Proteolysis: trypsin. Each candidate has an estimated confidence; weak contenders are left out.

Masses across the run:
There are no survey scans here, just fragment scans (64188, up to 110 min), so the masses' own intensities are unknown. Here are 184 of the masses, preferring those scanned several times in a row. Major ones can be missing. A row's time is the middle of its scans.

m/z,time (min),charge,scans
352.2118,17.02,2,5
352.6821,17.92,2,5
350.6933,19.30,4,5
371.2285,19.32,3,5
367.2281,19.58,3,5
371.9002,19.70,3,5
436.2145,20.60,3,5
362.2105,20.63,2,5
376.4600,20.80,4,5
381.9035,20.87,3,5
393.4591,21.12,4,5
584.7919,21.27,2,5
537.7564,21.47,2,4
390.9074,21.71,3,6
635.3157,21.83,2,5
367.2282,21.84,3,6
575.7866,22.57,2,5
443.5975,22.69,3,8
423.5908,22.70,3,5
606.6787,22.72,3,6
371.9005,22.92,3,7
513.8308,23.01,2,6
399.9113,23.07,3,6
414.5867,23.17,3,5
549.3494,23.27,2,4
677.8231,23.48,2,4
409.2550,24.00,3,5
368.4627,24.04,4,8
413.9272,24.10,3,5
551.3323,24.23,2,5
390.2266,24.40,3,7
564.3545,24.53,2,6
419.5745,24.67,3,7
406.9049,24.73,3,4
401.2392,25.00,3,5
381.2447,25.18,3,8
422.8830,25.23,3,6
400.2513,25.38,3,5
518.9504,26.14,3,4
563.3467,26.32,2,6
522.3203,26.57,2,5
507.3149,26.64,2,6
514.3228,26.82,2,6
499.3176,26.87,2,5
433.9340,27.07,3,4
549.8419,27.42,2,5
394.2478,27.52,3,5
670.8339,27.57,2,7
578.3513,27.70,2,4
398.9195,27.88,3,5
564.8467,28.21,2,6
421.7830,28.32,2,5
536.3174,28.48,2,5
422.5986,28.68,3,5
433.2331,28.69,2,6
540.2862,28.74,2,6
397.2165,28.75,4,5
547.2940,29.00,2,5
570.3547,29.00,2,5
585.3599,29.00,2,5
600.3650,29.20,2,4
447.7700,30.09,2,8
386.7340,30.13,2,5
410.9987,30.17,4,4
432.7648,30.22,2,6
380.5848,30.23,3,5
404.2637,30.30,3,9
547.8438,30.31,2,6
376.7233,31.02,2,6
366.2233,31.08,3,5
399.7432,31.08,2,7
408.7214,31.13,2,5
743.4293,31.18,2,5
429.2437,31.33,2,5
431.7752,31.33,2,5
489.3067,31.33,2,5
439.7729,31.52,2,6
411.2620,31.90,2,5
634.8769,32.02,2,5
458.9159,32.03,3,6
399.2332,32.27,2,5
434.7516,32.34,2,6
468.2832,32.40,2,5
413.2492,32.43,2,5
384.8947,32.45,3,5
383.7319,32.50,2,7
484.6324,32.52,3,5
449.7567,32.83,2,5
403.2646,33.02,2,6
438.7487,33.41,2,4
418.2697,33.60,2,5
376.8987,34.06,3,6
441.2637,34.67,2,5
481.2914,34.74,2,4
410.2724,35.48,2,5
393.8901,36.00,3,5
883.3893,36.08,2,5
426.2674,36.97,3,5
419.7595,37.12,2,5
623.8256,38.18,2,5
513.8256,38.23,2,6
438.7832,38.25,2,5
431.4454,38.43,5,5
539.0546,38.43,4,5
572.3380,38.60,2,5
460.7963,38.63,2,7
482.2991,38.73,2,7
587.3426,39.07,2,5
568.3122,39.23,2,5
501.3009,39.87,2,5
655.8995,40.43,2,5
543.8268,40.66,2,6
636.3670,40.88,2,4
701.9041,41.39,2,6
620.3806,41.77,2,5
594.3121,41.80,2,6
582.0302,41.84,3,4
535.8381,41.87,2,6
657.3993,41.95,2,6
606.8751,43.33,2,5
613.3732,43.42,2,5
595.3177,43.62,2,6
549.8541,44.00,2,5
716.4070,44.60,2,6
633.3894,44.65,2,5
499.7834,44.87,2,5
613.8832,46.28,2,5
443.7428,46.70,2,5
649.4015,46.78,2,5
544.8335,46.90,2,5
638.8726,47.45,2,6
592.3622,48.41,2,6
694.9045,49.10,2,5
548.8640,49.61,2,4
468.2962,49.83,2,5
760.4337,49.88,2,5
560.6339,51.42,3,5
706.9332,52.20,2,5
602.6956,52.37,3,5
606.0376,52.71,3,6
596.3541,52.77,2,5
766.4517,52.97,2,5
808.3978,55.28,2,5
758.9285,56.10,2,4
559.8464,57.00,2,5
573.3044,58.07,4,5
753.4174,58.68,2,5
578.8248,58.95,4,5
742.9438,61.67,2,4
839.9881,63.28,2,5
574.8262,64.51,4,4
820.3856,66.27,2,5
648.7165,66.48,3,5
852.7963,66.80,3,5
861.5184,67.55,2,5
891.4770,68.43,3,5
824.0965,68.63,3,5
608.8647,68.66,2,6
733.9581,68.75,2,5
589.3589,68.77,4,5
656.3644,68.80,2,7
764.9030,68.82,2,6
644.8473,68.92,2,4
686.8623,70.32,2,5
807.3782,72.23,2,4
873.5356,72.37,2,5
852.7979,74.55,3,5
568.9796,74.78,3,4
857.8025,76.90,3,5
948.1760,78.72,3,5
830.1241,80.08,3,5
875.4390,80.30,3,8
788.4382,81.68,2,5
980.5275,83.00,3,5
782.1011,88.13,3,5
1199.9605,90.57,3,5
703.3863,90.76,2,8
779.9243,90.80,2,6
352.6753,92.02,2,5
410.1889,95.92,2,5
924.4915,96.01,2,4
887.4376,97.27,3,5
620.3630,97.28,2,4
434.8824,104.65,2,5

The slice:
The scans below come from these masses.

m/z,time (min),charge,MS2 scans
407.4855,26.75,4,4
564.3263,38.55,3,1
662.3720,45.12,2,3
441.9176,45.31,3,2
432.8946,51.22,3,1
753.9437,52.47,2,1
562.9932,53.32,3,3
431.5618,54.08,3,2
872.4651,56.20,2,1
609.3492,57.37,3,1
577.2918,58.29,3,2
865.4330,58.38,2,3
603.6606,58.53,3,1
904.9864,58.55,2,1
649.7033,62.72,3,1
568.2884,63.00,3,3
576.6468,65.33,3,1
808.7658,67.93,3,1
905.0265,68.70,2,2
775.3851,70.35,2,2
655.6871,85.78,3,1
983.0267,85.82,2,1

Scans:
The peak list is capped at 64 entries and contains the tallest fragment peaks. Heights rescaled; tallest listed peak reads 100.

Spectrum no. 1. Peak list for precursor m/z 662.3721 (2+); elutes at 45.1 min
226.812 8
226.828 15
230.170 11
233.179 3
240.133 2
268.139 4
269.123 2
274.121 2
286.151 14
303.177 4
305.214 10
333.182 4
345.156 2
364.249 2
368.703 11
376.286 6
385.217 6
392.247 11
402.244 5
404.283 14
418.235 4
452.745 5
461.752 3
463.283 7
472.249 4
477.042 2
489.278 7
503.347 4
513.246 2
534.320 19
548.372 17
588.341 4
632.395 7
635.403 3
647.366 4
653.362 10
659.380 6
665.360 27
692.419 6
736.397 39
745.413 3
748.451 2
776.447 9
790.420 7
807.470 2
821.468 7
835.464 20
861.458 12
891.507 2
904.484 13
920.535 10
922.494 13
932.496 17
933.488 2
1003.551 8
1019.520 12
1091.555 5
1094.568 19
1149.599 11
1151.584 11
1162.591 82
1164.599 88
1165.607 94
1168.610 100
Best hit: [+304.2071]-SAAMAVSVQR 0.99
Annotation: {"303.177": "y2", "402.244": "y3", "489.278": "y4", "588.341": "y5", "659.380": "y6", "790.420": "y7", "861.458": "y8", "932.496": "y9", "392.247": "b1", "463.283": "b2", "534.320": "b3", "665.360": "b4", "736.397": "b5", "835.464": "b6", "922.494": "b7", "286.151": "y2-17", "385.217": "y3-17", "472.249": "y4-17", "904.484": "b7-18", "1003.551": "b8-18", "364.249": "a1", "807.470": "a6", "653.362": "p-18^2", "274.121": "AAM internal", "345.156": "AAMA internal", "305.214": "intact tag"}

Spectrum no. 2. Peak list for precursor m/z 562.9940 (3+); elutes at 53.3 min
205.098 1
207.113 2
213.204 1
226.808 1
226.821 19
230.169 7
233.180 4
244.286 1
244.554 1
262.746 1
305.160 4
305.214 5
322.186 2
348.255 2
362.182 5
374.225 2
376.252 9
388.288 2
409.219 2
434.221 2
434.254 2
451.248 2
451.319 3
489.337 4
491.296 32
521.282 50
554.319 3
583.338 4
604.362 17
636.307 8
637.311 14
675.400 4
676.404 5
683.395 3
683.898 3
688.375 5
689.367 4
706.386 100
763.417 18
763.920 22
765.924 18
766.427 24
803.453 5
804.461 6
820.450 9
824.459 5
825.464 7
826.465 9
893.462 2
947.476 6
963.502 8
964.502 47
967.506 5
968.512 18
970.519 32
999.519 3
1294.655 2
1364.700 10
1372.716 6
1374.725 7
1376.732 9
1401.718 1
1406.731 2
Best hit: [+304.2071]-EK[+304.2071]DPSLSFR 0.95
Annotation: {"322.186": "y2", "409.219": "y3", "706.386": "y6", "434.254": "b1", "491.296": "b3^2", "583.338": "b5^2", "683.395": "b7^2", "305.160": "y2-17", "688.375": "y6-18", "689.367": "y6-17", "305.214": "intact tag", "683.898": "b7^2 iso1"}

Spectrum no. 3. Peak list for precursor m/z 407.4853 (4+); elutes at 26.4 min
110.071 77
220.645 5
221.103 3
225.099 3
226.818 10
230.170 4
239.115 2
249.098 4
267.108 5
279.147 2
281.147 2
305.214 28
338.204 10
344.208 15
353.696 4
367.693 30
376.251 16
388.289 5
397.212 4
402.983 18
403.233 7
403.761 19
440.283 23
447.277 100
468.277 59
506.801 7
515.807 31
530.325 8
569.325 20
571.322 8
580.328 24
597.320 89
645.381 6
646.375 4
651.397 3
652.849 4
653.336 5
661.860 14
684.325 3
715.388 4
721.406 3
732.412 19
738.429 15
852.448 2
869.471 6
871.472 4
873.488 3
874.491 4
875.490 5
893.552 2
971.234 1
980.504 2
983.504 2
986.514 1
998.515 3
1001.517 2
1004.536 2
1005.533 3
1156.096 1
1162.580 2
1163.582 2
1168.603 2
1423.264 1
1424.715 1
Best hit: [+304.2071]-YEHSAQK[+304.2071]R 0.85
Annotation: {"403.761": "y4^2", "893.552": "y5", "447.277": "y5^2", "515.807": "y6^2", "344.208": "y6^3", "580.328": "y7^2", "468.277": "b1", "597.320": "b2", "367.693": "b3^2", "506.801": "y6-18^2", "571.322": "y7-18^2", "440.283": "a1", "569.325": "a2", "402.983": "p-18^4", "403.233": "p-17^4", "225.099": "HS internal", "239.115": "EH-28 internal", "249.098": "EH-18 internal", "267.108": "EH internal", "110.071": "Imm-H", "305.214": "intact tag"}

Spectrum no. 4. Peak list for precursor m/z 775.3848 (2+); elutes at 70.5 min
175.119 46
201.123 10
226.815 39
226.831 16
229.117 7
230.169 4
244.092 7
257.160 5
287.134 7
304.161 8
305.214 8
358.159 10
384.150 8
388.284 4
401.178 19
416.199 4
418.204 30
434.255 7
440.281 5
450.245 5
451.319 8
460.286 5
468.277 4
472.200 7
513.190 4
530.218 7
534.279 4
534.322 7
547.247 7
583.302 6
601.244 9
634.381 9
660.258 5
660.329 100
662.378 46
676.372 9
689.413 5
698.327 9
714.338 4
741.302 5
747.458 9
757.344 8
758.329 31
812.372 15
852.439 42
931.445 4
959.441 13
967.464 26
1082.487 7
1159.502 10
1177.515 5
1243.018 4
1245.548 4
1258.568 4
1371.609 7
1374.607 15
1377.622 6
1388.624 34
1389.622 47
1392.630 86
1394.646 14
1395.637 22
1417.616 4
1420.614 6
Best hit: [+304.2071]-YDDNFMSVVR 0.99
Annotation: {"175.119": "y1", "460.286": "y4", "852.439": "y7", "967.464": "y8", "1082.487": "y9", "468.277": "b1", "583.302": "b2", "698.327": "b3", "812.372": "b4", "959.441": "b5", "1177.515": "b7", "257.160": "y2-17", "1159.502": "b7-18", "1258.568": "b8-18", "440.281": "a1", "931.445": "a5", "305.214": "intact tag"}

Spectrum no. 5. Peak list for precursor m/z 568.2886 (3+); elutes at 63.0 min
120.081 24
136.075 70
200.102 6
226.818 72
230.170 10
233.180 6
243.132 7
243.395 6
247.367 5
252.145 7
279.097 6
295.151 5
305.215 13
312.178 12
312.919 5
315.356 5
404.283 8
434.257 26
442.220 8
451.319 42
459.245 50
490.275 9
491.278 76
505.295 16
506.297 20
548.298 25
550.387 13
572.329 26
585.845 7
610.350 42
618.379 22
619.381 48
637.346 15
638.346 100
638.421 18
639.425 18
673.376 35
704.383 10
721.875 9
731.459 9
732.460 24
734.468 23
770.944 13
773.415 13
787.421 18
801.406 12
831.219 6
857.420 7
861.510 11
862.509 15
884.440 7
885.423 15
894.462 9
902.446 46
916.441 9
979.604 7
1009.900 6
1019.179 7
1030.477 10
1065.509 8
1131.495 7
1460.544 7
Best hit: [+304.2071]-EGFYN[+0.9840]NTIFHR 0.95
Annotation: {"312.178": "y2", "459.245": "y3", "572.329": "y4", "673.376": "y5", "787.421": "y6", "902.446": "y7", "1065.509": "y8", "434.257": "b1", "491.278": "b2", "638.346": "b3", "801.406": "b4", "916.441": "b5", "1030.477": "b6", "295.151": "y2-17", "442.220": "y3-17", "884.440": "y7-18", "885.423": "y7-17", "610.350": "a3", "773.415": "a4", "279.097": "YN[+0.9840] internal", "120.081": "Imm-F", "136.075": "Imm-Y", "305.215": "intact tag"}

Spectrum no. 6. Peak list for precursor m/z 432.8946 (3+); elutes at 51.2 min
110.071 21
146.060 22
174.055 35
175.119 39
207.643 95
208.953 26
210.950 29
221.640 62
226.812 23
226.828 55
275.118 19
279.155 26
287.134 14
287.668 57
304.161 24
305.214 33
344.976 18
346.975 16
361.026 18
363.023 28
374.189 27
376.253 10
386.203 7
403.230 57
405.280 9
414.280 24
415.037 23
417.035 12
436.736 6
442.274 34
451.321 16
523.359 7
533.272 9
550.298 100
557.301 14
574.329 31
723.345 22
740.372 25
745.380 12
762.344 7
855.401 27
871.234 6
Best hit: [+304.2071]-HDW[+3.9949]FVER 0.90
Annotation: {"175.119": "y1", "304.161": "y2", "403.230": "y3", "550.298": "y4", "740.372": "y5", "855.401": "y6", "442.274": "b1", "221.640": "b1^2", "557.301": "b2", "279.155": "b2^2", "374.189": "b3^2", "287.134": "y2-17", "386.203": "y3-17", "533.272": "y4-17", "723.345": "y5-17", "414.280": "a1", "110.071": "Imm-H", "305.214": "intact tag"}

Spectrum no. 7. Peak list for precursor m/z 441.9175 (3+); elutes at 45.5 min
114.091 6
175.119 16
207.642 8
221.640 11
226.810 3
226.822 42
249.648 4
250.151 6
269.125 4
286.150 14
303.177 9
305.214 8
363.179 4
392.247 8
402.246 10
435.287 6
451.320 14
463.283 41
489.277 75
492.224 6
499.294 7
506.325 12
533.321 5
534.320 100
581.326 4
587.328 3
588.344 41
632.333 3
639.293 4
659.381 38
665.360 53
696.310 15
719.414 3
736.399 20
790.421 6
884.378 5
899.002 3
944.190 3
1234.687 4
Same neutral mass as scan 1, in a different charge state and at about the same time. Recurring here: that scan's b4, b5, y2, y3, y4, y5, y6 and y7.
Best hit: [+304.2071]-SAAMAVSVQR 0.99
Annotation: {"175.119": "y1", "303.177": "y2", "402.246": "y3", "489.277": "y4", "588.344": "y5", "659.381": "y6", "790.421": "y7", "392.247": "b1", "463.283": "b2", "534.320": "b3", "665.360": "b4", "736.399": "b5", "286.150": "y2-17", "435.287": "a2", "506.325": "a3", "305.214": "intact tag"}
Probable second peptide in the scan: [+304.2071]-HGMGFEGMR (3+, m/z 442.55): y3 363.179, y4 492.224, b2 499.294, y5 639.293, y6 696.310, y8 884.378

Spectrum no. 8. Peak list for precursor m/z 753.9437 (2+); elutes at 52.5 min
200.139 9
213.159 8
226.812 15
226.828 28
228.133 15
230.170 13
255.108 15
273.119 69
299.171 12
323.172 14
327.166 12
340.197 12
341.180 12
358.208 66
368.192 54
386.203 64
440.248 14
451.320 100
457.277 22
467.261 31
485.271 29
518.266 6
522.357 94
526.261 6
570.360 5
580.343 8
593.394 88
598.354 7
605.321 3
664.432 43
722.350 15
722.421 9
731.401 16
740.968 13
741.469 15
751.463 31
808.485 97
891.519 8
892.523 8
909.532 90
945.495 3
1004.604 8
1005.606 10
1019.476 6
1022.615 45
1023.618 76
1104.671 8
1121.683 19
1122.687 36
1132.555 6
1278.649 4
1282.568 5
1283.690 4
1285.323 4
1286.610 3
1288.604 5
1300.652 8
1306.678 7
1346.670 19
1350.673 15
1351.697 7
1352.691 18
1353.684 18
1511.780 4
Best hit: SAGGIVLTGSAAAK[+304.2071] 0.99
Annotation: {"451.320": "y1", "522.357": "y2", "593.394": "y3", "664.432": "y4", "751.463": "y5", "808.485": "y6", "909.532": "y7", "1022.615": "y8", "1121.683": "y9", "273.119": "b4", "386.203": "b5", "485.271": "b6", "598.354": "b7", "891.519": "y7-18", "1004.604": "y8-18", "255.108": "b4-18", "368.192": "b5-18", "467.261": "b6-18", "580.343": "b7-18", "358.208": "a5", "457.277": "a6", "570.360": "a7", "213.159": "IV internal", "228.133": "GGI internal", "299.171": "AGGI internal", "892.523": "y7-18 iso1", "1005.606": "y8-18 iso1"}

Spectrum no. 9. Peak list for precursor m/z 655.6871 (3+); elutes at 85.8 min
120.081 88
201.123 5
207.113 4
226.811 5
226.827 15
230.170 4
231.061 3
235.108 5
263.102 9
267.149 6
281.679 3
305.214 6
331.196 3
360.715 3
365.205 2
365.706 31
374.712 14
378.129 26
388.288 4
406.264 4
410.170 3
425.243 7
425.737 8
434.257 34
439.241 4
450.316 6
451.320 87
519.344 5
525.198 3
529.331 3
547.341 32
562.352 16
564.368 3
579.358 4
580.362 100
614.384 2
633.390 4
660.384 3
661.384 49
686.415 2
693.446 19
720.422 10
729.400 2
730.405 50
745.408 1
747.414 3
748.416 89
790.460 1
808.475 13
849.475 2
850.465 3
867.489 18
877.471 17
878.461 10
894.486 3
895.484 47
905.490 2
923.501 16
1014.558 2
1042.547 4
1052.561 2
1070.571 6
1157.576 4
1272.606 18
Best hit: [+304.2071]-EINSFFDDLEK[+304.2071] 0.99
Annotation: {"451.320": "y1", "580.362": "y2", "693.446": "y3", "808.475": "y4", "923.501": "y5", "1070.571": "y6", "434.257": "b1", "547.341": "b2", "661.384": "b3", "748.416": "b4", "895.484": "b5", "1042.547": "b6", "1157.576": "b7", "1272.606": "b8", "562.352": "y2-18", "281.679": "y2-18^2", "790.460": "y4-18", "905.490": "y5-18", "1052.561": "y6-18", "529.331": "b2-18", "730.405": "b4-18", "877.471": "b5-18", "878.461": "b5-17", "406.264": "a1", "519.344": "a2", "633.390": "a3", "720.422": "a4", "867.489": "a5", "1014.558": "a6", "207.113": "SF-28 internal", "231.061": "DD internal", "235.108": "SF internal", "263.102": "FD internal", "378.129": "FDD internal", "410.170": "FFD internal", "525.198": "FFDD internal", "120.081": "Imm-F", "305.214": "intact tag"}

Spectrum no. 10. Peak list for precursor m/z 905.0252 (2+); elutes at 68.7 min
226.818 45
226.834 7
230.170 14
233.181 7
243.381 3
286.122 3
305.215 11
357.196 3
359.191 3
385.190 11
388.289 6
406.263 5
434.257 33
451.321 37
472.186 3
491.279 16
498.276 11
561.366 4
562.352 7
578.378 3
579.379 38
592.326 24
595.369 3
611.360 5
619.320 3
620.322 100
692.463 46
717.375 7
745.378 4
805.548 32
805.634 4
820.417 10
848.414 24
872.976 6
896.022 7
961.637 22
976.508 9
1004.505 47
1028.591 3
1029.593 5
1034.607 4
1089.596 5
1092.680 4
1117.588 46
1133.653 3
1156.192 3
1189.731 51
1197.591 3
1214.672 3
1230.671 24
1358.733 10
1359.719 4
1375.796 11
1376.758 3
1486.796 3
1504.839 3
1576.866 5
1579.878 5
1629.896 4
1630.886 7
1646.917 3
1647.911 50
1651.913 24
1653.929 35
Best hit: [+304.2071]-EGEPMGVIIQK[+304.2071] 0.99
Annotation: {"451.321": "y1", "579.379": "y2", "692.463": "y3", "805.548": "y4", "961.637": "y6", "1092.680": "y7", "1189.731": "y8", "595.369": "y8^2", "1375.796": "y10", "434.257": "b1", "491.279": "b2", "620.322": "b3", "717.375": "b4", "848.414": "b5", "1004.505": "b7", "1117.588": "b8", "1230.671": "b9", "1358.733": "b10", "561.366": "y2-18", "562.352": "y2-17", "406.263": "a1", "592.326": "a3", "820.417": "a5", "976.508": "a7", "1089.596": "a8", "896.022": "p-18^2", "286.122": "PMG internal", "385.190": "PMGV internal", "498.276": "PMGVI internal", "611.360": "PMGVII internal", "305.215": "intact tag"}

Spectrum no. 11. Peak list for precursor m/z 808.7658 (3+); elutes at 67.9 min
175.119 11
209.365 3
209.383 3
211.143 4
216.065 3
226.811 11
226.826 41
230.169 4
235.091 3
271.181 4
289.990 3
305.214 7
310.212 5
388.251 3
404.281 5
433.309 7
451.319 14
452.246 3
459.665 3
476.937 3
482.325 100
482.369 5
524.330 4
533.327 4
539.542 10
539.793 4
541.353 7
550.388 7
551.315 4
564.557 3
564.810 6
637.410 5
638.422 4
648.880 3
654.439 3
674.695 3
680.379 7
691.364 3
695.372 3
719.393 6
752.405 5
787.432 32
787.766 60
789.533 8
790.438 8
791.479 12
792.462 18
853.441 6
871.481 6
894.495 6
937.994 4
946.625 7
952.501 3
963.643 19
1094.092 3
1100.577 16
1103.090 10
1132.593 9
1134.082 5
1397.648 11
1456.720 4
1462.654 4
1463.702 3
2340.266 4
Best hit: [+304.2071]-M[+15.9949]VGSGTYNSEDPLVLPIRR 0.99
Annotation: {"175.119": "y1", "541.353": "y4", "271.181": "y4^2", "654.439": "y5", "963.643": "y8", "482.325": "y8^2", "452.246": "b1", "551.315": "b2", "695.372": "b4", "752.405": "b5", "853.441": "b6", "524.330": "y4-17", "637.410": "y5-17", "946.625": "y8-17", "952.501": "b7-64", "1397.648": "b11-64", "787.432": "p-64^3", "310.212": "PLV internal", "305.214": "intact tag", "787.766": "p-64^3 iso1"}

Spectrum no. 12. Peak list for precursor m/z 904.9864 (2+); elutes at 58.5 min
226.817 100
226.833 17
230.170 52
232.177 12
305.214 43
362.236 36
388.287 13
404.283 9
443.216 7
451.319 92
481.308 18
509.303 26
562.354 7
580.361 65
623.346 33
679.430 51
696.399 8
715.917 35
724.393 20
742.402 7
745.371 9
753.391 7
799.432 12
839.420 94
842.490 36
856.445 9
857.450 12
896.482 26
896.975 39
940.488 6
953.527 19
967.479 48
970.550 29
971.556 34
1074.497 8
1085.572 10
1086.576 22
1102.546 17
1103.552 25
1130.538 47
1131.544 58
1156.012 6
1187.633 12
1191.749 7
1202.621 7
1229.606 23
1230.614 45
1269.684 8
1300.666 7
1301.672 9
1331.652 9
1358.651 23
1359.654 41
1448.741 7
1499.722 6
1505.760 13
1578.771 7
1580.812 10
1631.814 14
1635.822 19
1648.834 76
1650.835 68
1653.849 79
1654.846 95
Best hit: [+304.2071]-GFNTDQYVEK[+304.2071] 0.99
Annotation: {"451.319": "y1", "580.361": "y2", "679.430": "y3", "842.490": "y4", "970.550": "y5", "1085.572": "y6", "1300.666": "y8", "362.236": "b1", "509.303": "b2", "623.346": "b3", "724.393": "b4", "839.420": "b5", "967.479": "b6", "1130.538": "b7", "1229.606": "b8", "1358.651": "b9", "562.354": "y2-18", "953.527": "y5-17", "481.308": "a2", "696.399": "a4", "1102.546": "a7", "305.214": "intact tag", "971.556": "y5 iso1", "1131.544": "b7 iso1", "1301.672": "y8 iso1"}

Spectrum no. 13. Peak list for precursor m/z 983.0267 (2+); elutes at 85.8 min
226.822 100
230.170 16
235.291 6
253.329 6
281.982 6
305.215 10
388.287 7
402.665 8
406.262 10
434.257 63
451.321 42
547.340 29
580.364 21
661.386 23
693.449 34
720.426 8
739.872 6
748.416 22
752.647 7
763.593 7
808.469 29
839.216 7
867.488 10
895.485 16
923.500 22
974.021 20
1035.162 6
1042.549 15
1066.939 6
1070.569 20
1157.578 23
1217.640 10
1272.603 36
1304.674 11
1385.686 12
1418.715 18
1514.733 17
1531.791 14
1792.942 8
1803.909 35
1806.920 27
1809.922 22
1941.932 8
The same neutral mass as scan 9, in a different charge state and at about the same time. Recurring here: that scan's b7, b8, y1, y2, y3, y4, y5 and y6.
Best hit: [+304.2071]-EINSFFDDLEK[+304.2071] 0.99
Annotation: {"451.321": "y1", "580.364": "y2", "693.449": "y3", "808.469": "y4", "923.500": "y5", "1070.569": "y6", "1217.640": "y7", "1304.674": "y8", "1418.715": "y9", "1531.791": "y10", "434.257": "b1", "547.340": "b2", "661.386": "b3", "748.416": "b4", "895.485": "b5", "1042.549": "b6", "1157.578": "b7", "1272.603": "b8", "1385.686": "b9", "1514.733": "b10", "406.262": "a1", "720.426": "a4", "867.488": "a5", "974.021": "p-18^2", "305.215": "intact tag"}

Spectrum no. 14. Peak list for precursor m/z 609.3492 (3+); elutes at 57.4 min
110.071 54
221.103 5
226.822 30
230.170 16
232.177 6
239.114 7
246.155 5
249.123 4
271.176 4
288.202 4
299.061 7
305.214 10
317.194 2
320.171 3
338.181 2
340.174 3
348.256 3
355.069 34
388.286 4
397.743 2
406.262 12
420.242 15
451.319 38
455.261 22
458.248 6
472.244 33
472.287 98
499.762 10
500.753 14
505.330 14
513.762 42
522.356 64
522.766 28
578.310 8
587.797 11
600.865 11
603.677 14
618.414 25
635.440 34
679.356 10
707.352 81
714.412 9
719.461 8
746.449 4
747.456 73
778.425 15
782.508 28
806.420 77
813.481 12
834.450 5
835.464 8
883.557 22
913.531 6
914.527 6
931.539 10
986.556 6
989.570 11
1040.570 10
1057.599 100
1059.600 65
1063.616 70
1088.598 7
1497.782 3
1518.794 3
Best hit: [+304.2071]-DTGEVHTFIAK[+304.2071] 0.99
Annotation: {"451.319": "y1", "522.356": "y2", "635.440": "y3", "782.508": "y4", "883.557": "y5", "420.242": "b1", "578.310": "b3", "707.352": "b4", "806.420": "b5", "472.244": "b6^2", "522.766": "b7^2", "505.330": "y2-17", "618.414": "y3-17", "513.762": "b7-18^2", "679.356": "b10-18^2", "778.425": "a5", "603.677": "p-17^3", "221.103": "HT-18 internal", "239.114": "HT internal", "249.123": "TF internal", "320.171": "VHT-18 internal", "338.181": "VHT internal", "110.071": "Imm-H", "305.214": "intact tag"}

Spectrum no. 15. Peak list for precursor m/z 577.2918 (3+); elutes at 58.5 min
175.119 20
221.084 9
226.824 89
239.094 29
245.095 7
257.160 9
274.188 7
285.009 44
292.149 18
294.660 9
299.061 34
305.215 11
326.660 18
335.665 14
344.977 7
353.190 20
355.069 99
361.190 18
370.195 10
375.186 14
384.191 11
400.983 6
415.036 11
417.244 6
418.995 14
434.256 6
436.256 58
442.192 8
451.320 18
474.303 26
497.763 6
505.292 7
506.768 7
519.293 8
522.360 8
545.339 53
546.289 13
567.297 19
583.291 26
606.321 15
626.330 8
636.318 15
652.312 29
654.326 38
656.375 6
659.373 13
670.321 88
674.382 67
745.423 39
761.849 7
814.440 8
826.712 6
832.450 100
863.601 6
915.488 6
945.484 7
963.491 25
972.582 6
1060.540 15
Best hit: [+304.2071]-MM[+15.9949]SPMSAEATVVR 0.95
Annotation: {"175.119": "y1", "274.188": "y2", "474.303": "y4", "545.339": "y5", "674.382": "y6", "745.423": "y7", "832.450": "y8", "963.491": "y9", "1060.540": "y10", "436.256": "b1", "583.291": "b2", "670.321": "b3", "257.160": "y2-17", "656.375": "y6-18", "814.440": "y8-18", "945.484": "y9-18", "519.293": "b2-64", "606.321": "b3-64", "652.312": "b3-18", "305.215": "intact tag"}

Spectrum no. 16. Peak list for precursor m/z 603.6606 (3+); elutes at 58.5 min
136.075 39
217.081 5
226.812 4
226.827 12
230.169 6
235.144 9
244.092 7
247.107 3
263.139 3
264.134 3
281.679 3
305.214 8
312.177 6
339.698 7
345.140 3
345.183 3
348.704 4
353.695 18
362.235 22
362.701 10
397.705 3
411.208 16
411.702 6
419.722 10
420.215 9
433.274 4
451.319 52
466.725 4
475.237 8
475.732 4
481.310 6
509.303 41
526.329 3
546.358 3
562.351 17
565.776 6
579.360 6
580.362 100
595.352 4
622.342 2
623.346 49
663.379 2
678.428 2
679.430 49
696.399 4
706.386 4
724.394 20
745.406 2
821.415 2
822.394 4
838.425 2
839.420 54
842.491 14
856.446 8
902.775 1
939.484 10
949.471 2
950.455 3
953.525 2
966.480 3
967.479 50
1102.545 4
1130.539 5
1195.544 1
The same neutral mass as scan 12, at another charge and at about the same time. Recurring here: that scan's b4, b5, b6, b7, y1, y2, y3 and y4.
Best hit: [+304.2071]-GFNTDQYVEK[+304.2071] 0.99
Annotation: {"451.319": "y1", "580.362": "y2", "679.430": "y3", "842.491": "y4", "362.235": "b1", "509.303": "b2", "623.346": "b3", "724.394": "b4", "839.420": "b5", "967.479": "b6", "1130.539": "b7", "562.351": "y2-18", "281.679": "y2-18^2", "953.525": "y5-17", "706.386": "b4-18", "821.415": "b5-18", "822.394": "b5-17", "949.471": "b6-18", "950.455": "b6-17", "481.310": "a2", "595.352": "a3", "696.399": "a4", "939.484": "a6", "1102.545": "a7", "217.081": "TD internal", "235.144": "YV-28 internal", "244.092": "DQ internal", "263.139": "YV internal", "345.140": "TDQ internal", "136.075": "Imm-Y", "305.214": "intact tag"}

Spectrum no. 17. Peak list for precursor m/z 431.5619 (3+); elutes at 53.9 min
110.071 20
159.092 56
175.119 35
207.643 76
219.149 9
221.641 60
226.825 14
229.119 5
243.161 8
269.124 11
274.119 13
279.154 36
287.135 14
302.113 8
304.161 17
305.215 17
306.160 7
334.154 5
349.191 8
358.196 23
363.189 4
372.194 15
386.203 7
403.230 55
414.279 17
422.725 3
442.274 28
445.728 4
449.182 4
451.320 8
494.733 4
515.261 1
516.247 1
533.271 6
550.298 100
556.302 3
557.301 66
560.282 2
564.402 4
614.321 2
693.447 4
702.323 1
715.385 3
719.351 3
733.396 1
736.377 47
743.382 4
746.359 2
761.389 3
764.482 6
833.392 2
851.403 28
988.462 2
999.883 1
Relative to scan 6, this peptide measures about 4.00 Da lighter. Recurring here: scan 6's b1, b1^2, b2, b2^2, y1, y2, y3 and y4. Shifted by that mass, divided by the ion's charge: scan 6's b3^2 to 372.194, y5 to 736.377, y6 to 851.403.
Best hit: [+304.2071]-HDWFVER 0.99
Annotation: {"175.119": "y1", "304.161": "y2", "403.230": "y3", "550.298": "y4", "736.377": "y5", "851.403": "y6", "442.274": "b1", "221.641": "b1^2", "557.301": "b2", "279.154": "b2^2", "743.382": "b3", "372.194": "b3^2", "445.728": "b4^2", "287.135": "y2-17", "386.203": "y3-17", "533.271": "y4-17", "719.351": "y5-17", "833.392": "y6-18", "363.189": "b3-18^2", "414.279": "a1", "715.385": "a3", "229.119": "VE internal", "274.119": "DW-28 internal", "302.113": "DW internal", "306.160": "WF-28 internal", "334.154": "WF internal", "449.182": "DWF internal", "110.071": "Imm-H", "159.092": "Imm-W", "305.215": "intact tag"}

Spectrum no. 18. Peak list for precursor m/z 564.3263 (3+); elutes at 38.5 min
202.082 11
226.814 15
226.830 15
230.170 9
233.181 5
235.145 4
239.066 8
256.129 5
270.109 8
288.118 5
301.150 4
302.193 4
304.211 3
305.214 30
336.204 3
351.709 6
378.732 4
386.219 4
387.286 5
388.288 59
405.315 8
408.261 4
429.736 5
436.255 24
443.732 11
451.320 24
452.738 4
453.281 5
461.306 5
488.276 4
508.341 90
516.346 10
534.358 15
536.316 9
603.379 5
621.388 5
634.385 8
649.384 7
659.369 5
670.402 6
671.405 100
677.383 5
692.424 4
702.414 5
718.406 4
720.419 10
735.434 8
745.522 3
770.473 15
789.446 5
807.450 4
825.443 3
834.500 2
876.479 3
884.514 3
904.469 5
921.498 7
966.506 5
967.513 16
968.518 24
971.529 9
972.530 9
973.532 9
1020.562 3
Best hit: ADTK[+304.2071]SNVYGK[+304.2071] 0.99
Annotation: {"451.320": "y1", "508.341": "y2", "671.405": "y3", "336.204": "y3^2", "770.473": "y4", "884.514": "y5", "288.118": "b3", "720.419": "b4", "807.450": "b5", "921.498": "b6", "1020.562": "b7", "270.109": "b3-18", "702.414": "b4-18", "351.709": "b4-18^2", "789.446": "b5-18", "904.469": "b6-17", "452.738": "b6-17^2", "692.424": "a4", "202.082": "SN internal", "301.150": "SNV internal", "516.346": "TK[+304.2071]-18 internal", "534.358": "TK[+304.2071] internal", "603.379": "TK[+304.2071]S-18 internal", "621.388": "TK[+304.2071]S internal", "634.385": "K[+304.2071]SN internal", "649.384": "DTK[+304.2071] internal", "735.434": "TK[+304.2071]SN internal", "305.214": "intact tag"}

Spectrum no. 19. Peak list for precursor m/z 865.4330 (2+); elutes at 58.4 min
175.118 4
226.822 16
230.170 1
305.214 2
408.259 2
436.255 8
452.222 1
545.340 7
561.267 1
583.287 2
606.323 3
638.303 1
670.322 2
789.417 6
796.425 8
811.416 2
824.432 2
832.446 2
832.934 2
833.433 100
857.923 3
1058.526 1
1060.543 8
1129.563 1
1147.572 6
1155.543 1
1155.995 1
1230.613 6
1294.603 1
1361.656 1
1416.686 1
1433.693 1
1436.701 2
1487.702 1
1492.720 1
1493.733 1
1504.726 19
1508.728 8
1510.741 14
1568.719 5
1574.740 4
The same neutral mass as scan 15, at another charge and at about the same time. Recurring here: that scan's b1, b2, b3, y1, y5, y8 and y10.
Best hit: [+304.2071]-MM[+15.9949]SPMSAEATVVR 0.98
Annotation: {"175.118": "y1", "545.340": "y5", "832.446": "y8", "1060.543": "y10", "1147.572": "y11", "1294.603": "y12", "436.255": "b1", "583.287": "b2", "670.322": "b3", "1129.563": "y11-18", "1230.613": "y12-64", "606.323": "b3-64", "408.259": "a1", "833.433": "p-64^2", "305.214": "intact tag"}

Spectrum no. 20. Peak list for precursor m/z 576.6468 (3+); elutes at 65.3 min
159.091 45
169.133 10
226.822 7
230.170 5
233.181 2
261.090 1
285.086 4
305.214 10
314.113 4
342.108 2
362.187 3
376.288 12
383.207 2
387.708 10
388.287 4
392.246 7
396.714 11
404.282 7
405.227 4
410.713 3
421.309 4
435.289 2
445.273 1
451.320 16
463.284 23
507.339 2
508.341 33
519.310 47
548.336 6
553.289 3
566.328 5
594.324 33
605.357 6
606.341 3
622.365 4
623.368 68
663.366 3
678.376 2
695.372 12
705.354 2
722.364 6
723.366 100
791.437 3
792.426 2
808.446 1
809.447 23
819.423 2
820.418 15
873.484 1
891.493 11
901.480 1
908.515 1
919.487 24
Best hit: [+304.2071]-SAMEPVWN[+0.9840]GK[+304.2071] 0.99
Annotation: {"451.320": "y1", "508.341": "y2", "623.368": "y3", "809.447": "y4", "405.227": "y4^2", "908.515": "y5", "392.246": "b1", "463.284": "b2", "594.324": "b3", "723.366": "b4", "820.418": "b5", "919.487": "b6", "605.357": "y3-18", "606.341": "y3-17", "791.437": "y4-18", "792.426": "y4-17", "396.714": "y4-17^2", "891.493": "y5-17", "445.273": "b2-18", "705.354": "b4-18", "901.480": "b6-18", "435.289": "a2", "566.328": "a3", "695.372": "a4", "261.090": "ME internal", "383.207": "PVW internal", "159.091": "Imm-W", "305.214": "intact tag"}

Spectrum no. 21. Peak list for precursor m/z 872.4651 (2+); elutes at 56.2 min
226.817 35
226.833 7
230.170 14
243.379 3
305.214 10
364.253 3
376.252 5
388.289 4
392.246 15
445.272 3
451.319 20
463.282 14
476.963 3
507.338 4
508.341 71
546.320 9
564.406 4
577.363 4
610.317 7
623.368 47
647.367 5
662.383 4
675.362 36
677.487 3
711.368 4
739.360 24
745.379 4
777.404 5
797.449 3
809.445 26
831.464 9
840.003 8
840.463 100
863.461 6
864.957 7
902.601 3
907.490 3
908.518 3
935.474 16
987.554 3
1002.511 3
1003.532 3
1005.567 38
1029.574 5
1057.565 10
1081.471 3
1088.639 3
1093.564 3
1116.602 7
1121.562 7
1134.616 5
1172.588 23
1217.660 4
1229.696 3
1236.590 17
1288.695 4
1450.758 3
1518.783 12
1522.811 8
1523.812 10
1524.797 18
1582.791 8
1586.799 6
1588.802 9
Relative to scan 20, this peptide measures about 16.00 Da heavier. Shared peaks include scan 20's b1, b2, y1, y2, y3, y4 and y5. Shifted by that mass: scan 20's b3 to 610.317, b4 to 739.360, b6 to 935.474.
Best hit: [+304.2071]-SAM[+15.9949]EPVWN[+0.9840]GK[+304.2071] 0.99
Annotation: {"451.319": "y1", "508.341": "y2", "623.368": "y3", "809.445": "y4", "908.518": "y5", "1005.567": "y6", "1134.616": "y7", "392.246": "b1", "463.282": "b2", "610.317": "b3", "739.360": "b4", "935.474": "b6", "1121.562": "b7", "1236.590": "b8", "1116.602": "y7-18", "445.272": "b2-18", "546.320": "b3-64", "675.362": "b4-64", "1057.565": "b7-64", "1172.588": "b8-64", "364.253": "a1", "711.368": "a4", "907.490": "a6", "1093.564": "a7", "840.463": "p-64^2", "863.461": "p-18^2", "305.214": "intact tag"}

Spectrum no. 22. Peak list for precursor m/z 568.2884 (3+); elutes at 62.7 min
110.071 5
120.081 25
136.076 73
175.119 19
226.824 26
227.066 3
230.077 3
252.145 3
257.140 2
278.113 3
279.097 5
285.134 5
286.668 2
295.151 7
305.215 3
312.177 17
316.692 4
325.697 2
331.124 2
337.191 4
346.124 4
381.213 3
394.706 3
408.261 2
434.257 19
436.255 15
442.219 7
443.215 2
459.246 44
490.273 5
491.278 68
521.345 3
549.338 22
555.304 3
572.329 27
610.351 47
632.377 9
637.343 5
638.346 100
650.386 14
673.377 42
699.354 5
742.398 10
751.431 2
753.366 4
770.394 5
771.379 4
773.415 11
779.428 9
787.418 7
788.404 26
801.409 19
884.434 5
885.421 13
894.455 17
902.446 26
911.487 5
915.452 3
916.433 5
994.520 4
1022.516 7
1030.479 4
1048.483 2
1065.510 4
The same precursor as scan 5 and at about the same time. A modification may sit on another residue here, which would move the fragments between the two sites. The peaks in common include scan 5's b4, b6, y2, y3, y4, y5, y7 and y8.
Best hit: [+304.2071]-EGFYNN[+0.9840]TIFHR 0.99
Annotation: {"175.119": "y1", "312.177": "y2", "459.246": "y3", "572.329": "y4", "286.668": "y4^2", "673.377": "y5", "337.191": "y5^2", "788.404": "y6", "394.706": "y6^2", "902.446": "y7", "1065.510": "y8", "434.257": "b1", "491.278": "b2", "638.346": "b3", "801.409": "b4", "915.452": "b5", "1030.479": "b6", "295.151": "y2-17", "442.219": "y3-17", "555.304": "y4-17", "770.394": "y6-18", "771.379": "y6-17", "884.434": "y7-18", "885.421": "y7-17", "443.215": "y7-17^2", "1048.483": "y8-17", "610.351": "a3", "773.415": "a4", "230.077": "NN[+0.9840] internal", "257.140": "FH-28 internal", "278.113": "YN internal", "285.134": "FH internal", "331.124": "NN[+0.9840]T internal", "110.071": "Imm-H", "120.081": "Imm-F", "136.076": "Imm-Y", "305.215": "intact tag"}

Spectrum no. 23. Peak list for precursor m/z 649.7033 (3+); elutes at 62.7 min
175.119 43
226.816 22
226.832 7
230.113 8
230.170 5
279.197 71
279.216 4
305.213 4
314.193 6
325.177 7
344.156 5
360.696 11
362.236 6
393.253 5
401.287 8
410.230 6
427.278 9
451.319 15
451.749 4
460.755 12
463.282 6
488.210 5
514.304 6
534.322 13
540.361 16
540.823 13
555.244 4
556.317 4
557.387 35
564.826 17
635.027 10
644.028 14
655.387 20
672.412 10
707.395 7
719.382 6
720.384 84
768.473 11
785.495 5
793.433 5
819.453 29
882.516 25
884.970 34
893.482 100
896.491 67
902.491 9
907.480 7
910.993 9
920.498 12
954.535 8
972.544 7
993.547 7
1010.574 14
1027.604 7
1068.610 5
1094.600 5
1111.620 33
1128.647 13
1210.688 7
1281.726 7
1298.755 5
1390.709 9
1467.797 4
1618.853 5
Best hit: [+304.2071]-GTADAVTQNLDIIRR 0.99
Annotation: {"175.119": "y1", "557.387": "y4", "279.197": "y4^2", "672.412": "y5", "785.495": "y6", "393.253": "y6^2", "1027.604": "y8", "514.304": "y8^2", "1128.647": "y9", "564.826": "y9^2", "1298.755": "y11", "707.395": "y12^2", "793.433": "y14^2", "362.236": "b1", "463.282": "b2", "534.322": "b3", "720.384": "b5", "819.453": "b6", "920.498": "b7", "1390.709": "b11", "314.193": "y2-17", "427.278": "y3-17", "540.361": "y4-17", "655.387": "y5-17", "768.473": "y6-17", "882.516": "y7-17", "1010.574": "y8-17", "1111.620": "y9-17", "556.317": "y9-17^2", "1210.688": "y10-17", "1281.726": "y11-17", "1467.797": "y13-17", "902.491": "b7-18", "644.028": "p-17^3", "230.113": "TQ internal", "344.156": "TQN internal", "305.213": "intact tag"}

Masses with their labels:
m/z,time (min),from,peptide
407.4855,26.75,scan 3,[+304.2071]-YEHSAQK[+304.2071]R
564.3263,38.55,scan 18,ADTK[+304.2071]SNVYGK[+304.2071]
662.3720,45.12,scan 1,[+304.2071]-SAAMAVSVQR
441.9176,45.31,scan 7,[+304.2071]-SAAMAVSVQR
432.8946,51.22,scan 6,[+304.2071]-HDW[+3.9949]FVER
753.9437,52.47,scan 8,SAGGIVLTGSAAAK[+304.2071]
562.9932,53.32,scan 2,[+304.2071]-EK[+304.2071]DPSLSFR
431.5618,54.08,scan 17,[+304.2071]-HDWFVER
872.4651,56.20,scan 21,[+304.2071]-SAM[+15.9949]EPVWN[+0.9840]GK[+304.2071]
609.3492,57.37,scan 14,[+304.2071]-DTGEVHTFIAK[+304.2071]
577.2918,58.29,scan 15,[+304.2071]-MM[+15.9949]SPMSAEATVVR
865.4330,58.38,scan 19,[+304.2071]-MM[+15.9949]SPMSAEATVVR
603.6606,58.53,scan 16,[+304.2071]-GFNTDQYVEK[+304.2071]
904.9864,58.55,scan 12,[+304.2071]-GFNTDQYVEK[+304.2071]
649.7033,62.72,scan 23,[+304.2071]-GTADAVTQNLDIIRR
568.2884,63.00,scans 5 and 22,[+304.2071]-EGFYNN[+0.9840]TIFHR
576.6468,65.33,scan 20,[+304.2071]-SAMEPVWN[+0.9840]GK[+304.2071]
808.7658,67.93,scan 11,[+304.2071]-M[+15.9949]VGSGTYNSEDPLVLPIRR
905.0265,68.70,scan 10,[+304.2071]-EGEPMGVIIQK[+304.2071]
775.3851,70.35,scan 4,[+304.2071]-YDDNFMSVVR
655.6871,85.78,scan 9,[+304.2071]-EINSFFDDLEK[+304.2071]
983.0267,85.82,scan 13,[+304.2071]-EINSFFDDLEK[+304.2071]